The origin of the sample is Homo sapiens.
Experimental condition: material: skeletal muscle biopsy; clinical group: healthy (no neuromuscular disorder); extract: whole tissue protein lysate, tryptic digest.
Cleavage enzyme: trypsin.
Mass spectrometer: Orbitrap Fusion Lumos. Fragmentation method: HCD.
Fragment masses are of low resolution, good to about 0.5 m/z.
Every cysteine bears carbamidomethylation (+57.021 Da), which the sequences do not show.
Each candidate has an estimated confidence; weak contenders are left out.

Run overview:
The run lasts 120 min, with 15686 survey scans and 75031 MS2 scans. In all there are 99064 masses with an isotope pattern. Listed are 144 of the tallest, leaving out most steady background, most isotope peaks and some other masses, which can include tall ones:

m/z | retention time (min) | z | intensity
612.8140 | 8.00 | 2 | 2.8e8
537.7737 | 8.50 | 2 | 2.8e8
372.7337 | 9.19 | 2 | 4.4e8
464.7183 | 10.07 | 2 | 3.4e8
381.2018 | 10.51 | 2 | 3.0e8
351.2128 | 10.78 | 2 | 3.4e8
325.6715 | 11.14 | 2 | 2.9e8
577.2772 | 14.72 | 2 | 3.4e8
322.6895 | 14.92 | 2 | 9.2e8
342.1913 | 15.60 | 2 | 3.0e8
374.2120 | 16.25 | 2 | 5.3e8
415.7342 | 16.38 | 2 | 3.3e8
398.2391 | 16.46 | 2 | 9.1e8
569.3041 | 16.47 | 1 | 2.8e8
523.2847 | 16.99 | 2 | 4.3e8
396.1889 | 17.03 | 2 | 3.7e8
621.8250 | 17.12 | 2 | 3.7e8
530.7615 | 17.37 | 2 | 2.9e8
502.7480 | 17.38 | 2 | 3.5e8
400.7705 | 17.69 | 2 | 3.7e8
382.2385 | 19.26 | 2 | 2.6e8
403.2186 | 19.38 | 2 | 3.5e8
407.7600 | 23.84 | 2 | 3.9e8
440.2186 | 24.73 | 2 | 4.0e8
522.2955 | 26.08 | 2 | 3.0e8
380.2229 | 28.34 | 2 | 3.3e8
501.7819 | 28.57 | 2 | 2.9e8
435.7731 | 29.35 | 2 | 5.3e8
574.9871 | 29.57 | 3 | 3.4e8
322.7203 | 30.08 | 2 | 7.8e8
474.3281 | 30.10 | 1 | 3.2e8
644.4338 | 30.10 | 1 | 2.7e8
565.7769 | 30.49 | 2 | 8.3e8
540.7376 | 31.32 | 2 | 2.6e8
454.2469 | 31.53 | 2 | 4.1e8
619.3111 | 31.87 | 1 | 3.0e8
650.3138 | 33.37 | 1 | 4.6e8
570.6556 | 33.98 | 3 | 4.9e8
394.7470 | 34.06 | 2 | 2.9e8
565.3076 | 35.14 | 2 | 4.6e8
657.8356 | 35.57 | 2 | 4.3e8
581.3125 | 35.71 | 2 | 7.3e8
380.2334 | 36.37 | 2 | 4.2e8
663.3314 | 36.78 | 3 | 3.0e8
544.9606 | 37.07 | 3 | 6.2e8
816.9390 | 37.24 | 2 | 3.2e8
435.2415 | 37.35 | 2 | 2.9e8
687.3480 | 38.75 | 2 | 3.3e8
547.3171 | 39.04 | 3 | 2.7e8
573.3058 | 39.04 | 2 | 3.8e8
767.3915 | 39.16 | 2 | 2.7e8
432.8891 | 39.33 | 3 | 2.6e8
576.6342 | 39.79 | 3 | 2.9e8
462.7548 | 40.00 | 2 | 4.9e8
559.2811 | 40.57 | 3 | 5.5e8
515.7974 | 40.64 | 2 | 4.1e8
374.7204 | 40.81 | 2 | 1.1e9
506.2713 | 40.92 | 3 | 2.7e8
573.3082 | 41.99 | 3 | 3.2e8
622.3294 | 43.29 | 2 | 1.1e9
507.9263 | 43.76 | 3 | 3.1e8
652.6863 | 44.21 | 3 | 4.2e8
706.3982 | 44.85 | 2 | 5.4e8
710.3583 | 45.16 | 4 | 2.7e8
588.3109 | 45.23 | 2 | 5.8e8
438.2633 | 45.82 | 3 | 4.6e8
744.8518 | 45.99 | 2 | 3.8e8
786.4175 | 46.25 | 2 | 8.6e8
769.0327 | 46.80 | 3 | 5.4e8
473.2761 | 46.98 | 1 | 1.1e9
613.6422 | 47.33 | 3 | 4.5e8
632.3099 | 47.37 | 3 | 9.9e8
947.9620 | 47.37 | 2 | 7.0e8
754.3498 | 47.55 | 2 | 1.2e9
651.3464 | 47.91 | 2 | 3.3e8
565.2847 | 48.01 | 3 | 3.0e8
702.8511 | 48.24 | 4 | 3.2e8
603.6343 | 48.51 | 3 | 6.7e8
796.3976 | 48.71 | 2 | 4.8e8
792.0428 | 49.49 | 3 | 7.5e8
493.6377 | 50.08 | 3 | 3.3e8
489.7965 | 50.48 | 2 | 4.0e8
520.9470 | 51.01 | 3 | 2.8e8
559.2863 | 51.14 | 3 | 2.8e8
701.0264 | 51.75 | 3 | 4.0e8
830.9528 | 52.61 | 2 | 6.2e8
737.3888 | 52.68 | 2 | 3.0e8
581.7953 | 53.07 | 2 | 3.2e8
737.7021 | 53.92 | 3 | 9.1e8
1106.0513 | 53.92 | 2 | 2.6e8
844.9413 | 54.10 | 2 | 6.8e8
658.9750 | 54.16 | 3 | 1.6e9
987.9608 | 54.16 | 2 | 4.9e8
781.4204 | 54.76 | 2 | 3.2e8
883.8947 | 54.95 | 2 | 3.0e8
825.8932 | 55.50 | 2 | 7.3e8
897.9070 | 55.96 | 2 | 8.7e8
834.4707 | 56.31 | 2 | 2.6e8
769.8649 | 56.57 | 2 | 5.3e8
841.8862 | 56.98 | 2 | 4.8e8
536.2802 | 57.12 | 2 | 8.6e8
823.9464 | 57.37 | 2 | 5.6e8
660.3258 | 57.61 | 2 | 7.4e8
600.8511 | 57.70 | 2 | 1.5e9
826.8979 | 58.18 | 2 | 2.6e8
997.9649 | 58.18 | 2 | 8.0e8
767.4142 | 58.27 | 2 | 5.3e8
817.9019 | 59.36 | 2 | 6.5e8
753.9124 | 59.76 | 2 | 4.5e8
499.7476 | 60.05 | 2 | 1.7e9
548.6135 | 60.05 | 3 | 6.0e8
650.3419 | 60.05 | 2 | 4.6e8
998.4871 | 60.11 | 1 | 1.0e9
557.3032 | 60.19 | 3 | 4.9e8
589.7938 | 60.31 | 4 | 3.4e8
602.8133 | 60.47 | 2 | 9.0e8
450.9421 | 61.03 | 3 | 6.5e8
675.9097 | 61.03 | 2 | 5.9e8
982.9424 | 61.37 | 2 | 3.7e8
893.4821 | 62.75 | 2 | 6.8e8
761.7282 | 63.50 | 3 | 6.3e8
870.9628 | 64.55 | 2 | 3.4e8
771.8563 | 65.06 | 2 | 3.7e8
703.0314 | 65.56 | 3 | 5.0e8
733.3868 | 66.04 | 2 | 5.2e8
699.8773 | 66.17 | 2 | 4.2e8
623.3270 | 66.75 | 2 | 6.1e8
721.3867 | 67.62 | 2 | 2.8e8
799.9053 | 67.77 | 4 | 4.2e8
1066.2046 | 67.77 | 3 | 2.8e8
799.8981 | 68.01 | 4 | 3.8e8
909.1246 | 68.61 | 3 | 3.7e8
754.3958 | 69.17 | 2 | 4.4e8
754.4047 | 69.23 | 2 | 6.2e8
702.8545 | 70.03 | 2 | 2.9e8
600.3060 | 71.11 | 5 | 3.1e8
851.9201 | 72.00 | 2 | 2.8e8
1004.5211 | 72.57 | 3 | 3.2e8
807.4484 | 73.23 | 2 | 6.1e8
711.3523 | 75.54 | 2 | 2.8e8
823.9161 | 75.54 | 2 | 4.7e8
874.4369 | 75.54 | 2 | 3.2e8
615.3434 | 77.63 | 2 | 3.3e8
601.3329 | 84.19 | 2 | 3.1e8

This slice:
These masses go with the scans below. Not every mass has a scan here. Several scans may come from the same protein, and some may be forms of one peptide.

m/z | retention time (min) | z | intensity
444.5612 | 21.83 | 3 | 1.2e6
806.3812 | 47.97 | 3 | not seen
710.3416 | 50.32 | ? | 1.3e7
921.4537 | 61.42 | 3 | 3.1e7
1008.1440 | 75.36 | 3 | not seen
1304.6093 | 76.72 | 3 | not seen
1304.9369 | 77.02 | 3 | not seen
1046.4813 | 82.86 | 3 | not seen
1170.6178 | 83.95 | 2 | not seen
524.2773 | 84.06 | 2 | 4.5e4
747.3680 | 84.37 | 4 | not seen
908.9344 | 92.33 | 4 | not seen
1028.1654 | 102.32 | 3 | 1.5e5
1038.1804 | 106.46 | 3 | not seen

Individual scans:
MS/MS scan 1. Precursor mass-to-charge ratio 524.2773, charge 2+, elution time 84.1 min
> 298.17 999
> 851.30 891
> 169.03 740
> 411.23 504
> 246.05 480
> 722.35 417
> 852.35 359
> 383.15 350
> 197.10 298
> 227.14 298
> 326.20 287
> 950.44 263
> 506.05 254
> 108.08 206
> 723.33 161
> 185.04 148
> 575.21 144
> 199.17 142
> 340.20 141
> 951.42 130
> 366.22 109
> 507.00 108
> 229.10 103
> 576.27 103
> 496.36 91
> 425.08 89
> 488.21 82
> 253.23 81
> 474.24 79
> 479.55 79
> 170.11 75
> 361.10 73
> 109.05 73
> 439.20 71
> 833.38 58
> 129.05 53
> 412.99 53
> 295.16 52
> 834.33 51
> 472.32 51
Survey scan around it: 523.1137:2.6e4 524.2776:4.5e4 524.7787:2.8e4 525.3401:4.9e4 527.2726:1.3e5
Candidate: PVEFTIDAR
Conf.: very high, 99%
From: Filamin-C (FLNC, Q14315)
Marked peaks: a3 at 298.17, y7 at 851.30, a2 at 169.03, y2 at 246.05, y6 at 722.35, y7 M+1 at 852.35, b2 at 197.10, b3 at 326.20, y8 at 950.44, y6 M+1 at 723.33, y5 at 575.21, y8 M+1 at 951.42, y4 at 474.24, y3 at 361.10, y7-H2O at 833.38

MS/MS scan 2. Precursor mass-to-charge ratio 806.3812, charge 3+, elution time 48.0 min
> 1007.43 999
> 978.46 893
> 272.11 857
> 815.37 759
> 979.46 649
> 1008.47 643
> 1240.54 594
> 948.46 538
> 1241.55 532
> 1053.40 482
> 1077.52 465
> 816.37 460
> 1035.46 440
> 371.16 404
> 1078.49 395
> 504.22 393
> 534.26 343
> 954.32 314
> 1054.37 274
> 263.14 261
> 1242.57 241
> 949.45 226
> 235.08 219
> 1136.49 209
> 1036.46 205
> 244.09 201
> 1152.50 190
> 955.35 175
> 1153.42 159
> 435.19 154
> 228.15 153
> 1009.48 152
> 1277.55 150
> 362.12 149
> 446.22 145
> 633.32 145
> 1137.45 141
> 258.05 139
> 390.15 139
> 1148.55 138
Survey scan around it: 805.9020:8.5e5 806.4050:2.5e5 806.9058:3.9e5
Candidate: KDGSCGVSYVVQEPGDYEVSIK at M+1
Conf.: high, 85%
Lower-ranked matches: something else - very low, 15%
From: Filamin-C (FLNC, Q14315)
Marked peaks: y9 at 1007.43, y9 M+1 at 1008.47, b10 at 1053.40, b19^2 at 1035.46, y9^2 at 504.22, b9 at 954.32, b10 M+1 at 1054.37, y10 at 1136.49, b2 at 244.09, b11 at 1152.50, b9 M+1 at 955.35, b11 M+1 at 1153.42, y4 at 446.22, y10 M+1 at 1137.45

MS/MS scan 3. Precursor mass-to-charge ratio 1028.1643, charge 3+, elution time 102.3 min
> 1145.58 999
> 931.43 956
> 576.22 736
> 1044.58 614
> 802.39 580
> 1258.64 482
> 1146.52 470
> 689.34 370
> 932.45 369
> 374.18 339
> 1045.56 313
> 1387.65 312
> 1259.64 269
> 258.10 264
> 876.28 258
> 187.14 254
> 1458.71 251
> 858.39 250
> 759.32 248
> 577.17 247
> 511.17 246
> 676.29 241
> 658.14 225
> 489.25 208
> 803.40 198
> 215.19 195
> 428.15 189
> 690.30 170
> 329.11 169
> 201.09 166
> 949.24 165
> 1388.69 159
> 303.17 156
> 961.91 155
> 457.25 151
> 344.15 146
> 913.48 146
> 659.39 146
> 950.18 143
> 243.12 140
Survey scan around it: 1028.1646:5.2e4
Candidate: VGEAATFTVDCSEAGEAELTIEILSDAGVK
Conf.: very high, 99%
From: Filamin-C (FLNC, Q14315)
Marked peaks: y11 at 1145.58, y9 at 931.43, y6 at 576.22, y10 at 1044.58, y8 at 802.39, y12 at 1258.64, y11 M+1 at 1146.52, y7 at 689.34, y9 M+1 at 932.45, y4 at 374.18, y10 M+1 at 1045.56, y13 at 1387.65, y12 M+1 at 1259.64, a3 at 258.10, b9 at 876.28, y14 at 1458.71, y17^2 or b9-H2O at 858.39, b8-H2O at 759.32, y6 M+1 at 577.17, b6-H2O at 511.17, b7 at 676.29, y5 at 489.25, y8 M+1 at 803.40, b5 at 428.15, y7 M+1 at 690.30, a4 at 329.11, y13 M+1 at 1388.69, y3 at 303.17

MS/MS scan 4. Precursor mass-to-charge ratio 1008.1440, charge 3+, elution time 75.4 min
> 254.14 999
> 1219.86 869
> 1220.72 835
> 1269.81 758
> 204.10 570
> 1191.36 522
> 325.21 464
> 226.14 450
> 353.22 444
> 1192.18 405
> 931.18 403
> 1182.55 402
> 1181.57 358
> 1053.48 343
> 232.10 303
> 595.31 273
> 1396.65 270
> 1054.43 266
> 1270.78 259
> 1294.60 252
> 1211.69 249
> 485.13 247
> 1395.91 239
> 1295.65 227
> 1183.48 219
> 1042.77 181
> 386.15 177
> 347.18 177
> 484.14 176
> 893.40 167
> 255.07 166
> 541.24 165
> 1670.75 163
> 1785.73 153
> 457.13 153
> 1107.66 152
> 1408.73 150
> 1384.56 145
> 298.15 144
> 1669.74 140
Candidate: CAPGVVGPAEADIDFDIIKN[+0.9840]DNDTFTVK
Conf.: low, 45%
Lower-ranked matches: CAPGVVGPAEADIDFDIIKNDN[+0.9840]DTFTVK - very low, 35%; something else - very low, 20%
The doubt is over which residue is modified.
From: Filamin-C (FLNC, Q14315)
Marked peaks (best match): y22^2 at 1219.86, y23^2 at 1269.81, a2 at 204.10, y21^2 at 1191.36, y26^3 at 931.18, y10 at 1182.55, b2 at 232.10, y5 at 595.31, y26^2 at 1396.65, y9 at 1054.43, b5 at 485.13, y11 at 1295.65, y10 M+1 at 1183.48, b20^2 or y18^2 at 1042.77, b4 at 386.15, y3 at 347.18, y15^2 at 893.40, y14 at 1670.75, y15 at 1785.73, a5 at 457.13, y19^2 at 1107.66, y12 at 1408.73, y5^2 at 298.15

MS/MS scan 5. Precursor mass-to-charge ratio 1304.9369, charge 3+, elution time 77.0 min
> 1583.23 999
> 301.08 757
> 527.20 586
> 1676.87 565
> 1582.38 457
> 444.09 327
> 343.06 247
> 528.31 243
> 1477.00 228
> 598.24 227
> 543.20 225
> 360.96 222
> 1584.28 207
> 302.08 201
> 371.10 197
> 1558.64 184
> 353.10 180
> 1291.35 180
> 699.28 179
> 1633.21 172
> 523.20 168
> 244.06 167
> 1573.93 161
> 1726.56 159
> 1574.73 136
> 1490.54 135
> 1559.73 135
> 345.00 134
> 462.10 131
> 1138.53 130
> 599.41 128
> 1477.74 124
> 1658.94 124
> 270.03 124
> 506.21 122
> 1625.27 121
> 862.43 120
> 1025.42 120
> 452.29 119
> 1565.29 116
Candidate: VTCTVSTPDGAELDVDVVENHDGTFDIYYTAPEPGK at M+1
Conf.: low, 40%
Lower-ranked matches: VTCTVSTPDGAELDVDVVEN[+0.9840]HDGTFDIYYTAPEPGK - very low, 35%; something else - very low, 25%
Deamidation and a 13C precursor both add about 1 Da.
From: Filamin-C (FLNC, Q14315), if the peptide is right
Marked peaks (best match): y3 at 301.08, y5 at 527.20, y29^2 at 1582.38, b4-H2O at 444.09, b3-H2O at 343.06, y5 M+1 at 528.31, y6 at 598.24, b5-H2O at 543.20, b3 at 360.96, y14 at 1558.64, y23^2 at 1291.35, y7 at 699.28, y30^2 at 1633.21, y14 M+1 at 1559.73, b4 at 462.10, y10 at 1138.53, y8 at 862.43, y9 at 1025.42

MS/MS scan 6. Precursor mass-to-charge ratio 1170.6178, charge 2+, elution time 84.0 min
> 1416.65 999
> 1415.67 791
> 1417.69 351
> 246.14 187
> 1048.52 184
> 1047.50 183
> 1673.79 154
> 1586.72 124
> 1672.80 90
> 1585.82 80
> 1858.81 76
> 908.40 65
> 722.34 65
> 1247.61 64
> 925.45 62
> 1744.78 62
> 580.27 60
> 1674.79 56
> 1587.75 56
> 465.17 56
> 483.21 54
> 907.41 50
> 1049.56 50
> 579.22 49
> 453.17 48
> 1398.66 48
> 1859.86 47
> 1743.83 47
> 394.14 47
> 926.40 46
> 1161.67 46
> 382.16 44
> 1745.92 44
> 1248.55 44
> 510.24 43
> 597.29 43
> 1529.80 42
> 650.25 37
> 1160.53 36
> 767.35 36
Candidate: ASGPGLNASGIPASLPVEFTIDAR
Conf.: high, 90%
From: Filamin-C (FLNC, Q14315)
Marked peaks: y13 at 1415.67, y2 at 246.14, y9 at 1047.50, y16 at 1672.80, y15 at 1585.82, b11-NH3 at 908.40, y6 at 722.34, y11 at 1247.61, b11 at 925.45, y17 M+1 at 1744.78, b7-NH3 at 580.27, b6-H2O at 465.17, b6 at 483.21, b11-H2O at 907.41, b7-H2O at 579.22, y13-NH3 at 1398.66, y17 at 1743.83, b11 M+1 at 926.40, prec-H2O^2 at 1161.67, y11 M+1 at 1248.55, b7 at 597.29, b8-H2O at 650.25, y10 at 1160.53

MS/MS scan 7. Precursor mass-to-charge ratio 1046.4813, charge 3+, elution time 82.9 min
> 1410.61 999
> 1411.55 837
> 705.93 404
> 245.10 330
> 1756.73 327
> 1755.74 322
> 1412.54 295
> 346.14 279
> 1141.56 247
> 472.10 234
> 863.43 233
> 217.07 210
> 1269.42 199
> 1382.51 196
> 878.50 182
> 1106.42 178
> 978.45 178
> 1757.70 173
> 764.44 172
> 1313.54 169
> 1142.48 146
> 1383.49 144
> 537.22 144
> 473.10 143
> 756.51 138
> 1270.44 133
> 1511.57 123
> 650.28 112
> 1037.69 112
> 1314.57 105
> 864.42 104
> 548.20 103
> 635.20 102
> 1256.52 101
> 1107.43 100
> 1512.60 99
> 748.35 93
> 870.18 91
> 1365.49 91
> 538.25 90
Candidate: DNKDGSCTVEYIPFTPGDYDVNITFGGR
Conf.: very high, 99%
From: Filamin-C (FLNC, Q14315)
Marked peaks: y13 at 1410.61, y13 M+1 at 1411.55, y13^2 at 705.93, y16 M+1 at 1756.73, y16 at 1755.74, y10 at 1141.56, y8 at 863.43, b11 at 1269.42, b12 at 1382.51, y16^2 at 878.50, b10 at 1106.42, y9 at 978.45, y7 at 764.44, y12 at 1313.54, y10 M+1 at 1142.48, b12 M+1 at 1383.49, y5 at 537.22, y14^2 at 756.51, b11 M+1 at 1270.44, y14 or y27^2 at 1511.57, y6 at 650.28, y12 M+1 at 1314.57, b11^2 at 635.20, y11 at 1256.52, b10 M+1 at 1107.43, b12-NH3 at 1365.49

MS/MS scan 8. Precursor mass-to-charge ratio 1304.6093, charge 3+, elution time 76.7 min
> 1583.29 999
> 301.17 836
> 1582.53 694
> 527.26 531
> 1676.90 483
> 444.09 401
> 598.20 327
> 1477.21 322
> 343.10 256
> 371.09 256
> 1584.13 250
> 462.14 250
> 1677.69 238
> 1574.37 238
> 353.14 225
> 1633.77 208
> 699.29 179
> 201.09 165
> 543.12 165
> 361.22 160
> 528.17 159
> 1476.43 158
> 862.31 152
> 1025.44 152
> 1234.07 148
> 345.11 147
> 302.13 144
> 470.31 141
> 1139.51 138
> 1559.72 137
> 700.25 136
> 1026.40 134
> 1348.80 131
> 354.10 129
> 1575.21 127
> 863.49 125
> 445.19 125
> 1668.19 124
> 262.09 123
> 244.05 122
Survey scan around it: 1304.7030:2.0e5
Candidate: VTCTVSTPDGAELDVDVVENHDGTFDIYYTAPEPGK
Conf.: high, 90%
From: Filamin-C (FLNC, Q14315)
Marked peaks: y3 at 301.17, y29^2 at 1582.53, y5 at 527.26, b4-H2O at 444.09, y6 at 598.20, b3-H2O at 343.10, b4 at 462.14, y7 at 699.29, b2 at 201.09, b5-H2O at 543.12, b3 at 361.22, y5 M+1 at 528.17, y27^2 at 1476.43, y8 at 862.31, y9 at 1025.44, y22^2 at 1234.07, b4-H2O M+1 at 445.19

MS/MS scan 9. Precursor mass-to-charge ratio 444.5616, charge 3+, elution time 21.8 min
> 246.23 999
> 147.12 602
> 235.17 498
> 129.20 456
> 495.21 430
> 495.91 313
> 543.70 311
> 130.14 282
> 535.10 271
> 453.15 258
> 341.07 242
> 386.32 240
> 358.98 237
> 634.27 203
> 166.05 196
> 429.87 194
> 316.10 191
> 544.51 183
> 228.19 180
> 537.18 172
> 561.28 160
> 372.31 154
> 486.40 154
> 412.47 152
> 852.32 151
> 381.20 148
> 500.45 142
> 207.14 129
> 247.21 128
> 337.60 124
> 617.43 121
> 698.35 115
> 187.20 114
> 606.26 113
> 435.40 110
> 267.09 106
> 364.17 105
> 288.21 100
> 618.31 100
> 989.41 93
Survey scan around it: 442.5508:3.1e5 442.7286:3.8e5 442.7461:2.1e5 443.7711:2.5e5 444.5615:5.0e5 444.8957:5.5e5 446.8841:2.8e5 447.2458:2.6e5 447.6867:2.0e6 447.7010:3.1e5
Candidate: PHENGVHSIDVK
Conf.: very high, 99%
From: Filamin-C (FLNC, Q14315)
Marked peaks: y2 at 246.23, y1 at 147.12, b2 at 235.17, y1-H2O at 129.20, b10^2 at 543.70, b7^2 at 386.32, b6 at 634.27, b8^2 at 429.87, y2-H2O at 228.19, y5 at 561.28, b9^2 at 486.40, y11^3 at 412.47, a2 at 207.14, y6 at 698.35, b3 at 364.17

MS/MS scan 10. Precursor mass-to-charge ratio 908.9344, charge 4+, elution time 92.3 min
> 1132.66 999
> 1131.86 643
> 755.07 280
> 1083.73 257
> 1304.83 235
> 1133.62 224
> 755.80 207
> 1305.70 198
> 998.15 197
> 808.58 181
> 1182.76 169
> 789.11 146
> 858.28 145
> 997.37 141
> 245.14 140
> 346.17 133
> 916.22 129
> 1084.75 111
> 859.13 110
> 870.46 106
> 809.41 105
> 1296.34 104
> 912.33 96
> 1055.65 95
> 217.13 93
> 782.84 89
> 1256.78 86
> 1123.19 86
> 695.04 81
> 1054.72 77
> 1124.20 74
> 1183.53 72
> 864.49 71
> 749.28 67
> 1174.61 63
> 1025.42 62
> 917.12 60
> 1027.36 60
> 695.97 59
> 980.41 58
Candidate: DGSCTVEYIPFTPGDYDVN[+0.9840]ITFGGRPIPGSPFR
Conf.: low, 60%
Lower-ranked matches: DGSCTVEYIPFTPGDYDVNITFGGRPIPGSPFR at M+1 - very low, 5%; something else - very low, 35%
Deamidation and a 13C precursor both add about 1 Da.
From: Filamin-C (FLNC, Q14315), if the peptide is right
Marked peaks (best match): y21^2 at 1131.86, y21^3 at 755.07, y10 or y20^2 at 1083.73, y24^2 at 1304.83, y22^2 at 1182.76, y22^3 at 789.11, y16^2 at 858.28, y18^2 or a9 at 997.37, y17^2 at 916.22, y8 at 870.46, b8 at 912.33, b20^2 or y21-H2O^2 at 1123.19, y13^2 at 695.04, b7 at 749.28, b9 at 1025.42

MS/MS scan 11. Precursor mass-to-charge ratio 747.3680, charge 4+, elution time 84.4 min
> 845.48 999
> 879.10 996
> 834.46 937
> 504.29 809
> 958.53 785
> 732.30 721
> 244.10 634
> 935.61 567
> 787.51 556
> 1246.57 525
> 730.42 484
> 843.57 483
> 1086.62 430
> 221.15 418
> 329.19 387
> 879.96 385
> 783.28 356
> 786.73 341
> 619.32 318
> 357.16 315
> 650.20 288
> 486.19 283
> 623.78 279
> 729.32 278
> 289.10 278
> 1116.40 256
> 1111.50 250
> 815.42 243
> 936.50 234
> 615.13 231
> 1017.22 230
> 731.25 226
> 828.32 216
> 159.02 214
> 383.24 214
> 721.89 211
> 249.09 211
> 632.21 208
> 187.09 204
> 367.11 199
Candidate: DAGIEPGPDTYLALLNAYAEKGDIDHVK at M+1
Conf.: low, 60%
Lower-ranked matches: DAGIEPGPDTYLALLN[+0.9840]AYAEKGDIDHVK - very low, 5%; something else - very low, 35%
Deamidation and a 13C precursor both add about 1 Da.
From: Leucine-rich PPR motif-containing protein, mitochondrial (LRPPRC, P42704), if the peptide is right
Marked peaks (best match): y16^2 at 879.10, b3 at 244.10, y17^2 at 935.61, y13^2 at 730.42, y15^2 at 843.57, y7 at 783.28, y14^2 at 786.73, b4 at 357.16, b5 at 486.19, b11 at 1116.40, y10 at 1111.50, y18^2 at 1017.22, a2 at 159.02, y3 at 383.24, b2 at 187.09

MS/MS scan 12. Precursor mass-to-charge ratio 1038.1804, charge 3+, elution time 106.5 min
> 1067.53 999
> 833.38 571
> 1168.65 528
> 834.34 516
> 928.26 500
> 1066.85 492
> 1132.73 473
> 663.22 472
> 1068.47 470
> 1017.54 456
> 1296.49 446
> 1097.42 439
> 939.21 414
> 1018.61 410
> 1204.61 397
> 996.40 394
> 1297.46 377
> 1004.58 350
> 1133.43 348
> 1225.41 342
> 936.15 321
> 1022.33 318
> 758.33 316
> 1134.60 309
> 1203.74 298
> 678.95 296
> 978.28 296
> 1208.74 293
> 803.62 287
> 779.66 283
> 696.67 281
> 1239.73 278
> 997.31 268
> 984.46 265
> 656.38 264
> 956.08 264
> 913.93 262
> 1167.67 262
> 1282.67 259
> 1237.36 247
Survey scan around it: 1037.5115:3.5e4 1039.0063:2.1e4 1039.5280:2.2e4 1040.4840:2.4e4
Candidate: not identified

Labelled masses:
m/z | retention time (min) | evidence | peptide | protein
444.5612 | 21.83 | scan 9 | PHENGVHSIDVK | FLNC
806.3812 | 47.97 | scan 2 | KDGSCGVSYVVQEPGDYEVSIK at M+1 | FLNC
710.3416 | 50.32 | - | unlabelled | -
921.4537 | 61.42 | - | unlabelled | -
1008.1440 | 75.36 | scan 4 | CAPGVVGPAEADIDFDIIKN[+0.9840]DNDTFTVK (site uncertain) | FLNC
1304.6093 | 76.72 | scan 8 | VTCTVSTPDGAELDVDVVENHDGTFDIYYTAPEPGK | FLNC
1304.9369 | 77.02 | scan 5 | VTCTVSTPDGAELDVDVVENHDGTFDIYYTAPEPGK at M+1 (only a guess) | FLNC, if the peptide is right
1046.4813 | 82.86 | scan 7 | DNKDGSCTVEYIPFTPGDYDVNITFGGR | FLNC
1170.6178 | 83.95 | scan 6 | ASGPGLNASGIPASLPVEFTIDAR | FLNC
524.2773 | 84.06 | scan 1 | PVEFTIDAR | FLNC
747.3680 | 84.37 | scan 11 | DAGIEPGPDTYLALLNAYAEKGDIDHVK at M+1 (uncertain) | LRPPRC, if the peptide is right
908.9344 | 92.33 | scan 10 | DGSCTVEYIPFTPGDYDVN[+0.9840]ITFGGRPIPGSPFR (uncertain) | FLNC, if the peptide is right
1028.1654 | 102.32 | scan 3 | VGEAATFTVDCSEAGEAELTIEILSDAGVK | FLNC
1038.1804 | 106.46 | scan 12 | unlabelled | -

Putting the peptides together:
- Scans 1, 2, 3, 4, 6, 7, 8 and 9: 8 peptides of Filamin-C (FLNC, Q14315). These scans cover residues 805-832, 1170-1199, 1399-1426, 1544-1567, 1678-1713, 2365-2386 and 2470-2481 of its 2725 residues. Scans 5 and 10 may belong here too.